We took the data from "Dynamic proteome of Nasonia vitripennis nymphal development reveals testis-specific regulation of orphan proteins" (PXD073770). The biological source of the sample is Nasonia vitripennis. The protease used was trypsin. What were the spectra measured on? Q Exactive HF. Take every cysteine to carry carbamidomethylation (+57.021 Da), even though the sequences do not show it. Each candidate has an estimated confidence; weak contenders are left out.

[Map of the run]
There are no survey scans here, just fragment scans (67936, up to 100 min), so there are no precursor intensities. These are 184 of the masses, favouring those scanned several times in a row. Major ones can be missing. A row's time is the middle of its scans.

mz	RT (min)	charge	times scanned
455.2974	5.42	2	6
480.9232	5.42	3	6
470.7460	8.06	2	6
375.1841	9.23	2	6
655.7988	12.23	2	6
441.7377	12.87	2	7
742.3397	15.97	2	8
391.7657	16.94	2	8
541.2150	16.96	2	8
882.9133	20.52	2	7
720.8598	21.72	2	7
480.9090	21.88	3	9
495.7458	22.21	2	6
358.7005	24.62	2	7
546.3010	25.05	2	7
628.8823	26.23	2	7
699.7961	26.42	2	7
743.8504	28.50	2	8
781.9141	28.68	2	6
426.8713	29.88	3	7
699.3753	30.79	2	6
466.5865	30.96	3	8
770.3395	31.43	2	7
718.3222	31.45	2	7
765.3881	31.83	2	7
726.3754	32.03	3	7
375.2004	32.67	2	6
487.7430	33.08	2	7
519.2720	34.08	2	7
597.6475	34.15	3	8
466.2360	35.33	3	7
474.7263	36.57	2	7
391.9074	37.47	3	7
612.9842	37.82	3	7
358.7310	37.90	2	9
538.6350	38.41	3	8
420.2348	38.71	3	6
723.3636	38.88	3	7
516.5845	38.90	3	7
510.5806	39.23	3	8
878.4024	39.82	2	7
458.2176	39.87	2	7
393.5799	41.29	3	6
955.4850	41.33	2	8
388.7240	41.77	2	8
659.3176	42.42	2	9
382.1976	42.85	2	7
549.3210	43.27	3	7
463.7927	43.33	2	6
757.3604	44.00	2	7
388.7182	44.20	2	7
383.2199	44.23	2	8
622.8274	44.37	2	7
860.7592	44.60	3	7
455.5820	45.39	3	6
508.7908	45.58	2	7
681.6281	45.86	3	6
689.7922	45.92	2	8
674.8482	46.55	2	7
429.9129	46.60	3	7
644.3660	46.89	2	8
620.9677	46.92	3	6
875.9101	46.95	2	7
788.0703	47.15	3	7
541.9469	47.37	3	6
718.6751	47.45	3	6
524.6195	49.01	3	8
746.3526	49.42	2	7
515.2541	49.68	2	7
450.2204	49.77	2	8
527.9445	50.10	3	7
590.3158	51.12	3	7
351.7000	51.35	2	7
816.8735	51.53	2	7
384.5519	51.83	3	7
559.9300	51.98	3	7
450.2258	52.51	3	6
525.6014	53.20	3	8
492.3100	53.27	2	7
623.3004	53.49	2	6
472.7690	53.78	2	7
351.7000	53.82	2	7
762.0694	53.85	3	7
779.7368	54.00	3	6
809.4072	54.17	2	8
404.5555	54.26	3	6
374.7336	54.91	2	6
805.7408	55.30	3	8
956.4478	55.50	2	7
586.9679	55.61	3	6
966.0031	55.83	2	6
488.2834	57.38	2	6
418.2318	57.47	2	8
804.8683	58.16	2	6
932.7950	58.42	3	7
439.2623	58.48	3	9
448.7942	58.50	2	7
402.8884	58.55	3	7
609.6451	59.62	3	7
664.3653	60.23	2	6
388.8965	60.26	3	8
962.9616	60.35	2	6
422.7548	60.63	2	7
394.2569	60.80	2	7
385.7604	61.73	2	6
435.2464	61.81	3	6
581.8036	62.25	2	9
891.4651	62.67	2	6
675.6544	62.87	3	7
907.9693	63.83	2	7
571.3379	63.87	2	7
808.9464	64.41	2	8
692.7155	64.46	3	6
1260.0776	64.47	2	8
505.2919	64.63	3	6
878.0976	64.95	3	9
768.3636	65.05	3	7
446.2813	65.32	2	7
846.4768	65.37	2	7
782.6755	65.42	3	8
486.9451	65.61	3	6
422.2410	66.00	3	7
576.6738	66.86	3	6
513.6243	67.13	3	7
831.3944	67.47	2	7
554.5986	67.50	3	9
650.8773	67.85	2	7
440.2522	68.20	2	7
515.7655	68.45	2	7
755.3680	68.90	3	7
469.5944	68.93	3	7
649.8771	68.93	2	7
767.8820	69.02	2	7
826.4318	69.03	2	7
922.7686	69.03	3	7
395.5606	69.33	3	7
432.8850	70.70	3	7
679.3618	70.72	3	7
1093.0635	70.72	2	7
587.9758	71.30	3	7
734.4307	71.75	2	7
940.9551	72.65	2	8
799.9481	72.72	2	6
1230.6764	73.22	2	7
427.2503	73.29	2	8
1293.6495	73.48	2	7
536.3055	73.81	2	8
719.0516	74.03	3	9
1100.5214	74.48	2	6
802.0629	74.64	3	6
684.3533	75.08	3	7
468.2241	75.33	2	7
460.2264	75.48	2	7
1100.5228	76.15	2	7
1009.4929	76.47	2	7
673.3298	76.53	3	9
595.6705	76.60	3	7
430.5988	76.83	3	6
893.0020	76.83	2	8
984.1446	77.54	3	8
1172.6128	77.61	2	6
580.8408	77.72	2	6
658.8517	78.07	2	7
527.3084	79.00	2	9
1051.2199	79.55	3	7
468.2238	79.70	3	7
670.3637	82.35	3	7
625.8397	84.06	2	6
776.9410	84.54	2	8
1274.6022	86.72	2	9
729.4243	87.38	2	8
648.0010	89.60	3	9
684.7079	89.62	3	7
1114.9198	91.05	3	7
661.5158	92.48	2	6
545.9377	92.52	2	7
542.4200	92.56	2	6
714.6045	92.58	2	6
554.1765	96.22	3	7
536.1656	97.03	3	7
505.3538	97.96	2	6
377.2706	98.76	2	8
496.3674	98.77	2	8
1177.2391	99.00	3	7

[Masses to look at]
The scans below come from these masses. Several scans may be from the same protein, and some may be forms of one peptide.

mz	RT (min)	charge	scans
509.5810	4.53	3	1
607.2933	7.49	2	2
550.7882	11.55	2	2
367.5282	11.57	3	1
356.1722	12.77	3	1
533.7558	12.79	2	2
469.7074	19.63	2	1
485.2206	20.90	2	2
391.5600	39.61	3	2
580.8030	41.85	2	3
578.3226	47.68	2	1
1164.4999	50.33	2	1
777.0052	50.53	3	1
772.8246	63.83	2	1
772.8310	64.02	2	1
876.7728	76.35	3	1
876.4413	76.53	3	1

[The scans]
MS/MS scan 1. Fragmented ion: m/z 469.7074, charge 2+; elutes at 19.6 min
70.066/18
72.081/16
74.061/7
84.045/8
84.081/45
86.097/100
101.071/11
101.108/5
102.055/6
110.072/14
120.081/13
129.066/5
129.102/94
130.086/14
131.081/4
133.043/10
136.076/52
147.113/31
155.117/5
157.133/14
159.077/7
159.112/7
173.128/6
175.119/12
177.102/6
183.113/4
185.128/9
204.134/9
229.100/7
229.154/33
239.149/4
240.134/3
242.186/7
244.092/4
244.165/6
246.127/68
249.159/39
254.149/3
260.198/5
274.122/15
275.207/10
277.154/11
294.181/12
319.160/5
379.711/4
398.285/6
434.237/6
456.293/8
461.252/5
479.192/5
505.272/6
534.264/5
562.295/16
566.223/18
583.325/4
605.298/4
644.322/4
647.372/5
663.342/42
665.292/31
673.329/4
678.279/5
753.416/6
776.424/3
Match: CIVSCDGK
Certainty: almost certain, 99%
Next best: none found
Peak assignments: 86.097 immonium L/I; 129.102 y1-H2O; 246.127 a2; 84.081 immonium K-NH3; 665.292 y6; 147.113 y1; 566.223 y5; 72.081 immonium V; 274.122 b2; 130.086 y1-NH3; 133.043 a1; 204.134 y2; 319.160 y3; 101.108 immonium K; 479.192 y4

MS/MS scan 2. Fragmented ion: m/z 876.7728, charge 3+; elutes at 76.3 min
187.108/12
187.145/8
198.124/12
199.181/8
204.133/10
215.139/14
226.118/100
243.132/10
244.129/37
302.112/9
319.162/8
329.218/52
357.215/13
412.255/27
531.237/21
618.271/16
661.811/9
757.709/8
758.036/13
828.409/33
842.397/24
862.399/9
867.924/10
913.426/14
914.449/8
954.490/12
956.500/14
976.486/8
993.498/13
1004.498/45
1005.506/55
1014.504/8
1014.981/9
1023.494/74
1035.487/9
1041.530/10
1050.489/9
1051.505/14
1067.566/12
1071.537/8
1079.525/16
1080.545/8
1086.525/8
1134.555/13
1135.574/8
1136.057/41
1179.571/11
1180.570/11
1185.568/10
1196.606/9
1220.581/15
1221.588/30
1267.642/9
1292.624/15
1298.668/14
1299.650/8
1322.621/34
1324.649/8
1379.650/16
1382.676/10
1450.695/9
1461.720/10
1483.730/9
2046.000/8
Match: VSGIPQPDVSWYLNDKPISPDDGK with an M+1 precursor
Certainty: almost certain, 99%
Next best: none found
Peak assignments: 226.118 b3-H2O; 1023.494 y18^2; 1005.506 b18^2; 329.218 a4; 1136.057 y20^2; 244.129 b3; 828.409 y8; 531.237 y5; 618.271 y6; 956.500 y9; 1298.668 y12; 357.215 b4; 187.108 b2; 867.924 y15^2; 1461.720 y13; 204.133 y2; 1185.568 y11; 1014.981 y18-NH3^2; 2046.000 y18; 319.162 y3; 1071.537 y10; 1014.504 y18-H2O^2

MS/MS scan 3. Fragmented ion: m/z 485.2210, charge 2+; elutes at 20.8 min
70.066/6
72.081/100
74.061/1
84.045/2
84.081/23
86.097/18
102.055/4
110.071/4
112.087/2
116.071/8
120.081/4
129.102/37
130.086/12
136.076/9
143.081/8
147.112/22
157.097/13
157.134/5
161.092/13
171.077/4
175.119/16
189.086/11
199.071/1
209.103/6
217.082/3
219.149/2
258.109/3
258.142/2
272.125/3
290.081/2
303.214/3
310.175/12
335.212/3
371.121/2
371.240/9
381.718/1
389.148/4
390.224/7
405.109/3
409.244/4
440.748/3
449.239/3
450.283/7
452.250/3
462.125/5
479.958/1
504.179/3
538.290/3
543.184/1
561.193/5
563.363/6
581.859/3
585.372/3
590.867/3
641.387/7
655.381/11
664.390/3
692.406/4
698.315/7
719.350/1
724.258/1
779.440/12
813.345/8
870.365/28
Match: VGDCEVYK
Certainty: almost certain, 99%
Next best: none found
Peak assignments: 72.081 immonium V; 129.102 a2; 870.365 y7; 84.081 immonium K-NH3; 147.112 y1; 157.097 b2; 130.086 y1-NH3; 310.175 y2; 136.076 immonium Y; 813.345 y6; 698.315 y5; 561.193 b5; 462.125 internal GDCE; 409.244 y3; 102.055 immonium E; 389.148 internal CEV; 405.109 internal DCE; 272.125 b3; 538.290 y4; 290.081 internal CE; 84.045 immonium E-H2O; 543.184 b5-H2O

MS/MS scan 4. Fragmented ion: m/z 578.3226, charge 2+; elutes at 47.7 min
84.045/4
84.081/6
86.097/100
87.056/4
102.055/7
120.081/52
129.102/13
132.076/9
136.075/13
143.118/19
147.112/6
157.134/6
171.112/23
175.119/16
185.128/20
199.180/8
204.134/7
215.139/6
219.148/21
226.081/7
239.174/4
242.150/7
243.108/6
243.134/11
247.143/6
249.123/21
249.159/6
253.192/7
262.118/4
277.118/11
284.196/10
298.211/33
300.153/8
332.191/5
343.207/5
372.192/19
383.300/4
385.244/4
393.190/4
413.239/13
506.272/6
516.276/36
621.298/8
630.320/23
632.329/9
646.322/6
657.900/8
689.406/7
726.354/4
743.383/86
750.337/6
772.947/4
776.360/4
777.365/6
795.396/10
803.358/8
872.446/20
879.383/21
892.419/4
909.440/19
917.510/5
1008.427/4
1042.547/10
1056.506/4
Match: LGLEINPSQGK
Certainty: almost certain, 99%
Next best: none found
Peak assignments: 86.097 immonium L/I; 516.276 y5; 630.320 y6; 171.112 b2; 872.446 y8; 143.118 a2; 129.102 y1-H2O; 413.239 b4; 284.196 b3; 1042.547 y10; 300.153 internal GLE; 204.134 y2; 102.055 immonium E; 84.081 immonium K-NH3; 147.112 y1; 332.191 y3; 87.056 immonium N; 84.045 immonium E-H2O; 385.244 a4

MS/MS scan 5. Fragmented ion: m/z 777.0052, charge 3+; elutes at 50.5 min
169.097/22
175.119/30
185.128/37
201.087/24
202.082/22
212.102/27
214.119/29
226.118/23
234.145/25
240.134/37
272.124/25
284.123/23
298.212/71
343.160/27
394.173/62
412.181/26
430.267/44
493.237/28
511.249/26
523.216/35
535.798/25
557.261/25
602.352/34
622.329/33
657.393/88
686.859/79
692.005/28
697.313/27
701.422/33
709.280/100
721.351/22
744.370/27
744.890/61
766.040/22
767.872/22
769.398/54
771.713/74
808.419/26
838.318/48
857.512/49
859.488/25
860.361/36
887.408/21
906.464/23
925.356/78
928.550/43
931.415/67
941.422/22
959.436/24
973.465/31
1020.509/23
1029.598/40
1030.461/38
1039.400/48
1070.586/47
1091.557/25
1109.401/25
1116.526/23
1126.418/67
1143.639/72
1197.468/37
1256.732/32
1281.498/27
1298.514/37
Match: AGPADVGEYAVTASNSEGEECSK with an M+1 precursor
Certainty: almost certain, 99%
Next best: none found
Peak assignments: 709.280 y6; 925.356 y8; 931.415 b10; 1126.418 y10; 394.173 y3; 838.318 y7; 1039.400 y9; 1298.514 y12; 1197.468 y11; 523.216 y4; 493.237 b6-H2O; 1281.498 y12-NH3; 343.160 internal ADVG; 697.313 b8; 511.249 b6; 412.181 b5; 272.124 internal DVG; 1109.401 y10-NH3; 234.145 y2; 284.123 internal PAD; 226.118 b3

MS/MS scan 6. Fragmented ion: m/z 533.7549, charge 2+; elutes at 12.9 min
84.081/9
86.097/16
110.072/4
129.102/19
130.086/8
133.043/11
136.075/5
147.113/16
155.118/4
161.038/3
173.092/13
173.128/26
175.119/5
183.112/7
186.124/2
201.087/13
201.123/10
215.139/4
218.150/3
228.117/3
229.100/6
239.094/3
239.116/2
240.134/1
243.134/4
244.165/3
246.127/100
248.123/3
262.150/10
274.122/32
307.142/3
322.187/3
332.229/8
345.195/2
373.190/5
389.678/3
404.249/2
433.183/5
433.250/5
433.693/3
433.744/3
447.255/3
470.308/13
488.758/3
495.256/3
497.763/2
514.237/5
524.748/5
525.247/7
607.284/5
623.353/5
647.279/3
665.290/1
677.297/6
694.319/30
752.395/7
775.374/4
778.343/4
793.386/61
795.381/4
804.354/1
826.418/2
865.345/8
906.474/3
Against scan 1, the neutral mass is about 128.10 Da heavier. Recurring here: that scan's b2 and y1. Shifted by that mass: that scan's y2 to 332.229 (y3 here), y3 to 447.255 (y4 here), y4 to 607.284 (y5 here), y5 to 694.319 (y6 here), y6 to 793.386 (y7 here).
Match: CIVSCDGKK
Certainty: almost certain, 99%
Next best: none found
Peak assignments: 246.127 a2; 793.386 y7; 274.122 b2; 694.319 y6; 129.102 y1-H2O; 147.113 y1; 86.097 immonium L/I; 133.043 a1; 84.081 immonium K-NH3; 332.229 y3; 130.086 y1-NH3; 525.247 precursor-H2O^2+i; 677.297 y6-NH3; 373.190 b3; 607.284 y5; 524.748 precursor-H2O^2; 775.374 y7-H2O; 906.474 y8; 447.255 y4; 345.195 a3; 186.124 internal GK

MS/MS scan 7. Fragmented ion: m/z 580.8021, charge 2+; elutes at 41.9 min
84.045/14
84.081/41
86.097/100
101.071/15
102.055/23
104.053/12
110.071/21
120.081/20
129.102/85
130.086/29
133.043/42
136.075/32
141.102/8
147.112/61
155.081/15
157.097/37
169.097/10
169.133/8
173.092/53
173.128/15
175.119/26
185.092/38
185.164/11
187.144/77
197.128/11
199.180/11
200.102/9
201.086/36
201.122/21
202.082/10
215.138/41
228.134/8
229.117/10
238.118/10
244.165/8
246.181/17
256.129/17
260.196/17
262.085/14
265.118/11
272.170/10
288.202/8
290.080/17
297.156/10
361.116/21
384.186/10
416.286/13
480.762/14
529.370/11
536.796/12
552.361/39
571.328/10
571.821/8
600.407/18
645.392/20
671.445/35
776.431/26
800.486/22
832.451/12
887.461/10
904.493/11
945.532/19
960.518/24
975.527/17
Match: AECEAALAVVK
Certainty: almost certain, 99%
Next best: none found
Peak assignments: 86.097 immonium L/I; 129.102 y1-H2O; 147.112 y1; 173.092 a2; 133.043 immonium C(cam); 84.081 immonium K-NH3; 201.086 b2; 671.445 y7; 130.086 y1-NH3; 960.518 y9; 102.055 immonium E; 800.486 y8; 361.116 b3; 600.407 y6; 246.181 y2; 84.045 immonium E-H2O; 480.762 y9^2; 416.286 y4; 529.370 y5
Another precursor seems to contribute: SPAQMGNTLLK, charge 2, m/z 580.31; its peaks: 185.092 b2; 256.129 b3; 260.196 y2; 384.186 b4; 645.392 y6; 776.431 y7; 904.493 y8; 975.527 y9

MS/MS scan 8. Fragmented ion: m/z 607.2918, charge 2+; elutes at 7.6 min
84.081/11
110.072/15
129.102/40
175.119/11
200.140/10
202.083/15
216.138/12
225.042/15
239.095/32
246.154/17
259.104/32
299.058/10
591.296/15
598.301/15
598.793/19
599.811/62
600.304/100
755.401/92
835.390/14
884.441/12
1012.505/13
Match: SNGAEPEEKPR
Certainty: almost certain, 99%
Next best: none found
Peak assignments: 755.401 y6; 259.104 b3; 202.083 b2; 1012.505 y9; 884.441 y7; 84.081 immonium K-NH3; 175.119 y1

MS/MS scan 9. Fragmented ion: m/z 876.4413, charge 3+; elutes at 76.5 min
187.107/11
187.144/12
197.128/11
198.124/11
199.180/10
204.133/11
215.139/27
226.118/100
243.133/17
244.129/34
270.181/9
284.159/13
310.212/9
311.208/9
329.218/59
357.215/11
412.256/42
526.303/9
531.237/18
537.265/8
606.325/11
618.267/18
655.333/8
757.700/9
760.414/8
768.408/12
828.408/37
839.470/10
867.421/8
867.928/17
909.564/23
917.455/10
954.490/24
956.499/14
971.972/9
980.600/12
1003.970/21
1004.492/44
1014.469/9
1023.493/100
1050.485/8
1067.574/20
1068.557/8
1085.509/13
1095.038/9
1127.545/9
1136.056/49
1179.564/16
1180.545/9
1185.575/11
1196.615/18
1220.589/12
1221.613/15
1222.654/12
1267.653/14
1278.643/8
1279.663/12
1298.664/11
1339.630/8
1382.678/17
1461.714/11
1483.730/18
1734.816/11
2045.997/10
Match: VSGIPQPDVSWYLNDKPISPDDGK
Certainty: almost certain, 99%
Next best: none found
Peak assignments: 1023.493 y18^2; 226.118 b3-H2O; 329.218 a4; 1136.056 y20^2; 828.408 y8; 244.129 b3; 618.267 y6; 531.237 y5; 867.928 y15^2; 956.499 y9; 1185.575 y11; 1298.664 y12; 1734.816 y15; 204.133 y2; 187.107 b2; 357.215 b4; 1461.714 y13; 2045.997 y18; 917.455 y16^2; 1127.545 y20-NH3^2; 537.265 internal PQPDV

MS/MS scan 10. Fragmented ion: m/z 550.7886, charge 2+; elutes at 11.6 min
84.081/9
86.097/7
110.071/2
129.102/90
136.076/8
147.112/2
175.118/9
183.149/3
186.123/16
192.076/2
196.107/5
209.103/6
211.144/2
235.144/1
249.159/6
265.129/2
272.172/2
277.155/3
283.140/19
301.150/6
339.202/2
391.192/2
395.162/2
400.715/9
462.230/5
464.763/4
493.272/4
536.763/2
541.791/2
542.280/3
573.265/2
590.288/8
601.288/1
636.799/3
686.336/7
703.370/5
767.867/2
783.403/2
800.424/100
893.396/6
Match: DGKPLQASER
Certainty: almost certain, 99%
Next best: none found
Peak assignments: 800.424 y7; 283.140 b3-H2O; 186.123 internal GK; 400.715 y7^2; 84.081 immonium K-NH3; 175.118 y1; 590.288 y5; 86.097 immonium L/I; 301.150 b3; 703.370 y6; 462.230 y4; 464.763 y8^2; 493.272 y9^2; 183.149 internal PL-CO; 783.403 y7-NH3; 211.144 internal PL; 391.192 y3; 573.265 y5-NH3; 339.202 internal PLQ

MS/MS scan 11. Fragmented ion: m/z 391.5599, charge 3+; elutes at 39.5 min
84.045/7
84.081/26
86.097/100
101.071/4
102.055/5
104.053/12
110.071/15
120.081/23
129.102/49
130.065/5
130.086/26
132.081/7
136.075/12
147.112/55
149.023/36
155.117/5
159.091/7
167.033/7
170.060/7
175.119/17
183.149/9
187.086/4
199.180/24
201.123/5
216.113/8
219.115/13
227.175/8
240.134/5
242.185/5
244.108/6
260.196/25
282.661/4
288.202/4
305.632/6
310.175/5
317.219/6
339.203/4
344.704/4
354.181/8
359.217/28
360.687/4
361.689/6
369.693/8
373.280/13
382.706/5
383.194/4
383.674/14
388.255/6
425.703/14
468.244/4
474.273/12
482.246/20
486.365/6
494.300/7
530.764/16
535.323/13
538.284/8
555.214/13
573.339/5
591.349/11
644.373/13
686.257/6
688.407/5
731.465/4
Match: QKVEPPSFLK
Certainty: almost certain, 99%
Next best: none found
Peak assignments: 86.097 immonium L/I; 147.112 y1; 129.102 y1-H2O; 84.081 immonium K-NH3; 130.086 y1-NH3; 260.196 y2; 120.081 b2-H2O^2; 591.349 y5; 494.300 y4; 84.045 immonium E-H2O; 242.185 y2-H2O; 240.134 b2-NH3; 102.055 immonium E; 573.339 y5-H2O; 688.407 y6; 468.244 b4-NH3; 344.704 y6^2; 339.203 b3-NH3; 282.661 b5-H2O^2; 101.071 a1

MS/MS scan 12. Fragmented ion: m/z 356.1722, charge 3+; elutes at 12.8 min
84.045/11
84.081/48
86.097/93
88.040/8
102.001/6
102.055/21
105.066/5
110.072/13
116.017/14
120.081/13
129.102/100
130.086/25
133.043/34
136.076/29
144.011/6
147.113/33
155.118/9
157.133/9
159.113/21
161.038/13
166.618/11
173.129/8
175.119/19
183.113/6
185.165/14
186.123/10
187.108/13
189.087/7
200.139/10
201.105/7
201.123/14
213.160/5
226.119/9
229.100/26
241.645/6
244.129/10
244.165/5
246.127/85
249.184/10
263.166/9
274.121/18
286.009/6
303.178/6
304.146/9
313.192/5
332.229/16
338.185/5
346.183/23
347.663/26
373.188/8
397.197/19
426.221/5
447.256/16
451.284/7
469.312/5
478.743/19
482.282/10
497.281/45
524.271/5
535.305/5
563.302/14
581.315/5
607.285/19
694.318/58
The same neutral mass as scan 6, in a different charge state and at about the same time. Recurring here: that scan's b2, b3, y1, y3, y4, y5 and y6.
Match: CIVSCDGKK
Certainty: almost certain, 99%
Next best: none found
Peak assignments: 129.102 y1-H2O; 86.097 immonium L/I; 246.127 a2; 694.318 y6; 84.081 immonium K-NH3; 133.043 a1; 147.113 y1; 347.663 y6^2; 130.086 y1-NH3; 159.113 internal VS-CO; 607.285 y5; 397.197 y7^2; 274.121 b2; 332.229 y3; 447.256 y4; 185.165 internal IV-CO; 187.108 internal VS; 166.618 y3^2; 186.123 internal GK; 304.146 y5^2; 88.040 immonium D; 373.188 b3; 213.160 internal IV

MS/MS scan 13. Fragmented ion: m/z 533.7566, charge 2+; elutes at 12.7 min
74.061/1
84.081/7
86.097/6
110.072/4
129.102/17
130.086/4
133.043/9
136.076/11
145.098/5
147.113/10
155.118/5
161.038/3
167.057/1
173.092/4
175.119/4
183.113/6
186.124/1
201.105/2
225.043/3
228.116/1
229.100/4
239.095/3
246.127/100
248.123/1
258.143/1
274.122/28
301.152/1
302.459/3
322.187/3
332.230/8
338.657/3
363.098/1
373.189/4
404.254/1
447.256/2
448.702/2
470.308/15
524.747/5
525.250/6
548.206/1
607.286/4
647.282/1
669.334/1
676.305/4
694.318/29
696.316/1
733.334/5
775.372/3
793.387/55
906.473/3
The same precursor as scan 6 and at about the same time. The peaks in common include scan 6's b3, y1, y3, y4, y5, y6, y7 and y8.
Match: CIVSCDGKK
Certainty: almost certain, 99%
Next best: none found
Peak assignments: 246.127 a2; 793.387 y7; 694.318 y6; 274.122 b2; 129.102 y1-H2O; 147.113 y1; 133.043 a1; 332.230 y3; 84.081 immonium K-NH3; 86.097 immonium L/I; 525.250 precursor-H2O^2+i; 524.747 precursor-H2O^2; 373.189 b3; 607.286 y5; 676.305 y6-H2O; 130.086 y1-NH3; 775.372 y7-H2O; 338.657 y6-H2O^2; 906.473 y8; 447.256 y4; 186.124 internal GK; 301.152 internal DGK; 363.098 internal SCD

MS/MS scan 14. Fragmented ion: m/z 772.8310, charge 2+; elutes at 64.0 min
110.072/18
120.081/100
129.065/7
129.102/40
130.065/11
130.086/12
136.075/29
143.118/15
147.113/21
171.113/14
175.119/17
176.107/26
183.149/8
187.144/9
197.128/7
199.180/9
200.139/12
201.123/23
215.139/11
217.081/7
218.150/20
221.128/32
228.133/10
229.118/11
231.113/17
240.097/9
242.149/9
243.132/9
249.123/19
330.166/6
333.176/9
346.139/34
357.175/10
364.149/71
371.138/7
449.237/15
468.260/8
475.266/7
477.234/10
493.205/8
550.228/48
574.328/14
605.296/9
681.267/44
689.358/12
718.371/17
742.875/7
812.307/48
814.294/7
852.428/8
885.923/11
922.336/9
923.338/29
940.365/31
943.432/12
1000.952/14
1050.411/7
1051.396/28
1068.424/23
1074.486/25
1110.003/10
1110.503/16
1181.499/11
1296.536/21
Match: FTDLQQMMGCDAK
Certainty: almost certain, 99%
Next best: none found
Peak assignments: 120.081 immonium F; 364.149 b3; 812.307 y7; 550.228 y5; 681.267 y6; 129.102 y1-H2O; 346.139 b3-H2O; 221.128 a2; 940.365 y8; 923.338 y8-NH3; 1051.396 y9-NH3; 201.123 y2-NH3; 1068.424 y9; 147.113 y1; 1296.536 y11; 218.150 y2; 249.123 b2; 231.113 b2-H2O; 449.237 a4; 130.086 y1-NH3; 200.139 y2-H2O; 229.118 internal DL; 1181.499 y10; 357.175 internal DLQ; 477.234 b4; 242.149 internal LQ; 333.176 y3; 605.296 b5; 493.205 y4; 217.081 internal TD; 1050.411 y9-H2O; 330.166 internal TDL

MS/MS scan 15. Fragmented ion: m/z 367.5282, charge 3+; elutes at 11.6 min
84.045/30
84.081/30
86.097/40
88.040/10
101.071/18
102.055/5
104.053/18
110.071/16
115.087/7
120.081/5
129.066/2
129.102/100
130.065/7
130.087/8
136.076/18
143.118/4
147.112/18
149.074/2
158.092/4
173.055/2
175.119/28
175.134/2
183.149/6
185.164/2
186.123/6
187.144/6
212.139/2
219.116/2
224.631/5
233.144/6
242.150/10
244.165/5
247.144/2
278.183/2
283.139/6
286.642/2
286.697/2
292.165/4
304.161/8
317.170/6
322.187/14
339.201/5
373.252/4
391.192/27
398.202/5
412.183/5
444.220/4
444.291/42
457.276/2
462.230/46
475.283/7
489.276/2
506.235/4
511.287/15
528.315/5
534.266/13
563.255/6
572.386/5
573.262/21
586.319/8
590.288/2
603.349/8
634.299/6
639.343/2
The same neutral mass as scan 10, in a different charge state and at about the same time. Recurring here: that scan's y1, y3, y4 and y5.
Match: DGKPLQASER
Certainty: almost certain, 99%
Next best: none found
Peak assignments: 462.230 y4; 86.097 immonium L/I; 84.045 immonium E-H2O; 84.081 immonium K-NH3; 175.119 y1; 391.192 y3; 573.262 y5-NH3; 101.071 immonium Q; 511.287 b5; 88.040 a1; 304.161 y2; 283.139 b3-H2O; 102.055 immonium E; 339.201 internal PLQ; 398.202 b4; 158.092 y1-NH3; 444.220 y4-H2O; 286.642 y5-H2O^2; 247.144 b5-H2O^2; 590.288 y5; 639.343 b6; 173.055 b2

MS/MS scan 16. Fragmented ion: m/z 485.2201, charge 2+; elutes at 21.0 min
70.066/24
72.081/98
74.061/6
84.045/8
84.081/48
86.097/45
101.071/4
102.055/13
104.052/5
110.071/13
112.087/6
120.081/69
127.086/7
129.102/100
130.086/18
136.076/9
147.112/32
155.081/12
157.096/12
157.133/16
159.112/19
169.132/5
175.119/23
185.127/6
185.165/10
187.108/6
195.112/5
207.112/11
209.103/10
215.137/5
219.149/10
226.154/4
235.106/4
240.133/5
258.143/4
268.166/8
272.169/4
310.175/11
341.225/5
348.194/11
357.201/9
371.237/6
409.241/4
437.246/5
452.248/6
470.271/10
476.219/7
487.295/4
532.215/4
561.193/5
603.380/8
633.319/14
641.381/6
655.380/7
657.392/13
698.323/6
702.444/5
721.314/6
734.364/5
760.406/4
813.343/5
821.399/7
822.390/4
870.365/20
The same precursor as scan 3 and at about the same time. Shared peaks include scan 3's b2, b5, y1, y2, y3, y5, y6 and y7.
Match: VGDCEVYK
Certainty: almost certain, 99%
Next best: none found
Peak assignments: 129.102 a2; 72.081 immonium V; 84.081 immonium K-NH3; 147.112 y1; 870.365 y7; 130.086 y1-NH3; 102.055 immonium E; 157.096 b2; 310.175 y2; 136.076 immonium Y; 84.045 immonium E-H2O; 476.219 precursor-H2O^2; 698.323 y5; 813.343 y6; 561.193 b5; 409.241 y3

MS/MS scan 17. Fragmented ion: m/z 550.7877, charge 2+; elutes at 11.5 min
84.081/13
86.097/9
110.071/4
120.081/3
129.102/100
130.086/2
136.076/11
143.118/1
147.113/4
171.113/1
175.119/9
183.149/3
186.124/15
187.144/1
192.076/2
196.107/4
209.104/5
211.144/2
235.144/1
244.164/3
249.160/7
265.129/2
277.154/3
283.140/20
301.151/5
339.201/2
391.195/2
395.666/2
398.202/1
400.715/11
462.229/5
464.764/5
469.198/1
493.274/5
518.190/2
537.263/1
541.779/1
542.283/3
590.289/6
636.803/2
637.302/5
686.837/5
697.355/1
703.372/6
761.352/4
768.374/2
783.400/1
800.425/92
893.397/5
Same precursor as scan 10 and at about the same time. Recurring here: that scan's y3, y4, y5, y6, y7, y7^2, y8^2 and y9^2.
Match: DGKPLQASER
Certainty: almost certain, 99%
Next best: none found
Peak assignments: 800.425 y7; 283.140 b3-H2O; 186.124 internal GK; 84.081 immonium K-NH3; 400.715 y7^2; 175.119 y1; 86.097 immonium L/I; 703.372 y6; 590.289 y5; 462.229 y4; 464.764 y8^2; 301.151 b3; 493.274 y9^2; 183.149 internal PL-CO; 339.201 internal PLQ; 211.144 internal PL; 391.195 y3; 541.779 precursor-H2O^2; 783.400 y7-NH3; 398.202 b4

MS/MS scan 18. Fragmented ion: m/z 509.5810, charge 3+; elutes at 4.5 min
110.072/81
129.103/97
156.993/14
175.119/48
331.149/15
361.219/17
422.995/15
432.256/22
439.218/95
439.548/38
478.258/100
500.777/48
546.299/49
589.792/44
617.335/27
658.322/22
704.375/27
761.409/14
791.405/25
Match: NPHGSDKSSANASVR
Certainty: almost certain, 99%
Next best: none found
Peak assignments: 439.218 y13^3; 110.072 immonium H; 546.299 y5; 175.119 y1; 589.792 y12^2; 704.375 y7; 617.335 y6; 791.405 y8; 432.256 y4; 658.322 y13^2; 361.219 y3; 331.149 b3-H2O

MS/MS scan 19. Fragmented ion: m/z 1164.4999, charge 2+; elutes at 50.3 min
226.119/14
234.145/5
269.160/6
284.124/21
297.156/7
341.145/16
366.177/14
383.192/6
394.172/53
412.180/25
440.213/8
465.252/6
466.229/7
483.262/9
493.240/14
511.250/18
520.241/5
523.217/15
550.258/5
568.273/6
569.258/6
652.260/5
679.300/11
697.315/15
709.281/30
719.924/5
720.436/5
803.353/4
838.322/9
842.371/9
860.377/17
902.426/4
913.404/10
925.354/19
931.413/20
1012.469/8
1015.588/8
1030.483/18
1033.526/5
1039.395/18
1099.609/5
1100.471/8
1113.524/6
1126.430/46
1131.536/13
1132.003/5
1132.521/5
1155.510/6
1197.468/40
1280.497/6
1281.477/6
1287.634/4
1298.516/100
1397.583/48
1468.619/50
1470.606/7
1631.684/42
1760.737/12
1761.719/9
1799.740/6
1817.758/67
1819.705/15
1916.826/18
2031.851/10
Match: AGPADVGEYAVTASNSEGEECSK
Certainty: almost certain, 99%
Next best: none found
Peak assignments: 1298.516 y12; 1817.758 y17; 394.172 y3; 1468.619 y14; 1397.583 y13; 1126.430 y10; 1631.684 y15; 1197.468 y11; 709.281 y6; 412.180 b5; 284.124 internal PAD; 931.413 b10; 925.354 y8; 1030.483 b11; 511.250 b6; 1039.395 y9; 1916.826 y18; 860.377 b9; 341.145 internal GPAD; 697.315 b8; 523.217 y4; 226.119 b3; 493.240 b6-H2O; 1131.536 b12; 1760.737 y16; 679.300 b8-H2O; 913.404 b10-H2O; 2031.851 y19; 838.322 y7; 842.371 b9-H2O; 1012.469 b11-H2O; 440.213 internal PADVG; 1100.471 y21^2; 297.156 b4; 269.160 a4; 569.258 internal PADVGE; 1280.497 y12-H2O; 383.192 internal PADV; 1281.477 y12-NH3; 1799.740 y17-H2O; 568.273 b7; 1113.524 b12-H2O; 550.258 b7-H2O; 234.145 y2; 652.260 y5

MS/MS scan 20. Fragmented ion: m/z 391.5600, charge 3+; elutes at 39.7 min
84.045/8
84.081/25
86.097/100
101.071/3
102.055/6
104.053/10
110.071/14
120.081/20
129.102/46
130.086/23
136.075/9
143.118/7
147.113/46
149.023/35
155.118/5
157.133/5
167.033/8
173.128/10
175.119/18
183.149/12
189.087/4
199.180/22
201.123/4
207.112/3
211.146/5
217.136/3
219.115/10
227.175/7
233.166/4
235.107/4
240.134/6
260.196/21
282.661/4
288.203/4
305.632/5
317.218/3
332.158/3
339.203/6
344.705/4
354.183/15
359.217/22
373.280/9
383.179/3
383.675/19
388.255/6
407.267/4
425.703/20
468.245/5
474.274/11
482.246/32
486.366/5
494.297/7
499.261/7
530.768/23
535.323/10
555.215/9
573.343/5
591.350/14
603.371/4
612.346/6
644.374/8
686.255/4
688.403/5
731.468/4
The same precursor as scan 11 and at about the same time. Shared peaks include scan 11's y1, y2, y4, y5, y6 and y6^2.
Match: QKVEPPSFLK
Certainty: almost certain, 99%
Next best: none found
Peak assignments: 86.097 immonium L/I; 147.113 y1; 129.102 y1-H2O; 84.081 immonium K-NH3; 130.086 y1-NH3; 260.196 y2; 120.081 b2-H2O^2; 591.350 y5; 84.045 immonium E-H2O; 494.297 y4; 102.055 immonium E; 240.134 b2-NH3; 339.203 b3-NH3; 468.245 b4-NH3; 688.403 y6; 573.343 y5-H2O; 282.661 b5-H2O^2; 407.267 y3; 344.705 y6^2; 332.158 internal PSF; 101.071 a1

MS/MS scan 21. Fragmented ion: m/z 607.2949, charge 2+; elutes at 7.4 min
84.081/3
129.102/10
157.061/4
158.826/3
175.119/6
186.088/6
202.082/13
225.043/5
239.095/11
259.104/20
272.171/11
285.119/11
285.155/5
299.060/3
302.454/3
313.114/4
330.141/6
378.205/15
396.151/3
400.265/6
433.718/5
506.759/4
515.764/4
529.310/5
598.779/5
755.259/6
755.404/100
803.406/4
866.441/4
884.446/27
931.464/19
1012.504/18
The same precursor as scan 8 and at about the same time. The peaks in common include that scan's b2, b3, y1, y6, y7 and y9.
Match: SNGAEPEEKPR
Certainty: almost certain, 99%
Next best: none found
Peak assignments: 755.404 y6; 884.446 y7; 259.104 b3; 1012.504 y9; 378.205 y6^2; 202.082 b2; 272.171 y2; 400.265 y3; 330.141 b4; 175.119 y1; 598.779 precursor-NH3^2; 433.718 y7-H2O^2; 529.310 y4; 313.114 b4-NH3; 506.759 y9^2; 866.441 y7-H2O; 84.081 immonium K-NH3

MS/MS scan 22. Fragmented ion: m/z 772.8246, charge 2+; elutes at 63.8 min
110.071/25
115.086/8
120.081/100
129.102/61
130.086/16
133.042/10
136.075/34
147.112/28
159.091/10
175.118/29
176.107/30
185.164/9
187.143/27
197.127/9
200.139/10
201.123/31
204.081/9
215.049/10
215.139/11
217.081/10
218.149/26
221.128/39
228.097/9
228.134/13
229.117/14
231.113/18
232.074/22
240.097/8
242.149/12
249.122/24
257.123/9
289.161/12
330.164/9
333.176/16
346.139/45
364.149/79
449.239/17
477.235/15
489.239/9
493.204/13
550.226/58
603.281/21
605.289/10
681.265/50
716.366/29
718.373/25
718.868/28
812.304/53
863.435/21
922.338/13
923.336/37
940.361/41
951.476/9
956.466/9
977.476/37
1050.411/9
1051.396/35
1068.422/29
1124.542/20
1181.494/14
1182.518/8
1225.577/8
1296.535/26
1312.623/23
The same precursor as scan 14 and at about the same time. The peaks in common include that scan's y4, y5, y6, y7, y8, y9, y10 and y11.
Match: FTDLQQMMGCDAK
Certainty: highly likely, 90%
Next best: none found
Peak assignments: 120.081 immonium F; 364.149 b3; 129.102 y1-H2O; 550.226 y5; 812.304 y7; 681.265 y6; 346.139 b3-H2O; 940.361 y8; 221.128 a2; 923.336 y8-NH3; 1051.396 y9-NH3; 201.123 y2-NH3; 1068.422 y9; 147.112 y1; 218.149 y2; 1296.535 y11; 249.122 b2; 231.113 b2-H2O; 449.239 a4; 333.176 y3; 130.086 y1-NH3; 477.235 b4; 1181.494 y10; 229.117 internal DL; 493.204 y4; 242.149 internal LQ; 217.081 internal TD; 200.139 y2-H2O; 133.042 immonium C(cam); 605.289 b5; 1050.411 y9-H2O; 330.164 internal TDL; 257.123 internal QQ
Another precursor seems to contribute: ACSTFNFLNAENR, charge 2, m/z 772.35; its peaks: 175.118 y1; 232.074 b2; 289.161 y2; 489.239 y4; 603.281 y5; 716.366 y6; 863.435 y7; 977.476 y8; 1124.542 y9; 1312.623 y11

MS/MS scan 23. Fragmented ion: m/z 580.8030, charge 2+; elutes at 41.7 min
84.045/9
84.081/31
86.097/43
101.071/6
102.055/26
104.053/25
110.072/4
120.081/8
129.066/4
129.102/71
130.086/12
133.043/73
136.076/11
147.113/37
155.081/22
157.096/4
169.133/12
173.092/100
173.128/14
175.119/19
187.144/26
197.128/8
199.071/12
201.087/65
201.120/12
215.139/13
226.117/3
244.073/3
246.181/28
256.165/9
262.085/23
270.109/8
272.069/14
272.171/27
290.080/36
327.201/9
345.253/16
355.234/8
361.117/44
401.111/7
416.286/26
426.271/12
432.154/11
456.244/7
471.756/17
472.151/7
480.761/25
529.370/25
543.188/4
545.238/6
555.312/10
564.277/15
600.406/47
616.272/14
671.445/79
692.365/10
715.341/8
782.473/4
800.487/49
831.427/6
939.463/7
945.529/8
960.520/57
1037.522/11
The same precursor as scan 7 and at about the same time. The peaks in common include scan 7's y2, y4, y5, y6, y7, y8, y9 and y9^2.
Match: AECEAALAVVK
Certainty: almost certain, 99%
Next best: none found
Peak assignments: 173.092 a2; 671.445 y7; 133.043 immonium C(cam); 129.102 y1-H2O; 201.087 b2; 960.520 y9; 800.487 y8; 600.406 y6; 361.117 b3; 86.097 immonium L/I; 147.113 y1; 290.080 internal EC; 84.081 immonium K-NH3; 246.181 y2; 102.055 immonium E; 416.286 y4; 480.761 y9^2; 529.370 y5; 262.085 internal EC-CO; 471.756 y9-H2O^2; 345.253 y3; 272.069 internal EC-H2O; 130.086 y1-NH3; 432.154 internal CEAA; 256.165 internal AAL; 84.045 immonium E-H2O; 327.201 internal AALA; 355.234 internal ALAV; 472.151 b4-H2O; 782.473 y8-H2O; 543.188 b5-H2O

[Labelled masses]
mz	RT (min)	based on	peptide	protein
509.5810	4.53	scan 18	NPHGSDKSSANASVR	Obscurin (A0A7M7QAM3)
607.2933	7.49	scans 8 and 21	SNGAEPEEKPR	Obscurin (A0A7M7QAM3)
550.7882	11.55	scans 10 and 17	DGKPLQASER	Obscurin (A0A7M7QAM3)
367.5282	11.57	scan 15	DGKPLQASER	Obscurin (A0A7M7QAM3)
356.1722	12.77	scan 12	CIVSCDGKK	Obscurin (A0A7M7QAM3)
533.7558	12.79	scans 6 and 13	CIVSCDGKK	Obscurin (A0A7M7QAM3)
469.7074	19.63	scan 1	CIVSCDGK	Obscurin (A0A7M7QAM3)
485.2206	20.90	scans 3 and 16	VGDCEVYK	Obscurin (A0A7M7QAM3)
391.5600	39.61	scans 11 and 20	QKVEPPSFLK	Obscurin (A0A7M7QAM3)
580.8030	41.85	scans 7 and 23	AECEAALAVVK	Obscurin (A0A7M7QAM3)
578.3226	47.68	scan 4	LGLEINPSQGK	Obscurin (A0A7M7QAM3)
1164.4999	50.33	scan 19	AGPADVGEYAVTASNSEGEECSK	Obscurin (A0A7M7QAM3)
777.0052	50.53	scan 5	AGPADVGEYAVTASNSEGEECSK with an M+1 precursor	Obscurin (A0A7M7QAM3)
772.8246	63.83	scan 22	FTDLQQMMGCDAK	Obscurin (A0A7M7QAM3)
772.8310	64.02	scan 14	FTDLQQMMGCDAK	Obscurin (A0A7M7QAM3)
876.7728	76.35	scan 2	VSGIPQPDVSWYLNDKPISPDDGK with an M+1 precursor	Obscurin (A0A7M7QAM3)
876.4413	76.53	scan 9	VSGIPQPDVSWYLNDKPISPDDGK	Obscurin (A0A7M7QAM3)

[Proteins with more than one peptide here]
- Scans 1, 2, 3, 4, 5, 6, 7, 8, 9, 10, 11, 12, 13, 14, 15, 16, 17, 18, 19, 20, 21, 22 and 23: 12 peptides of Obscurin (A0A7M7QAM3). These scans cover residues 4043-4065, 4074-4084, 4119-4148, 4159-4173, 4185-4197, 4202-4225, 4261-4271, 4277-4286 and 4288-4295 of its 5796 residues.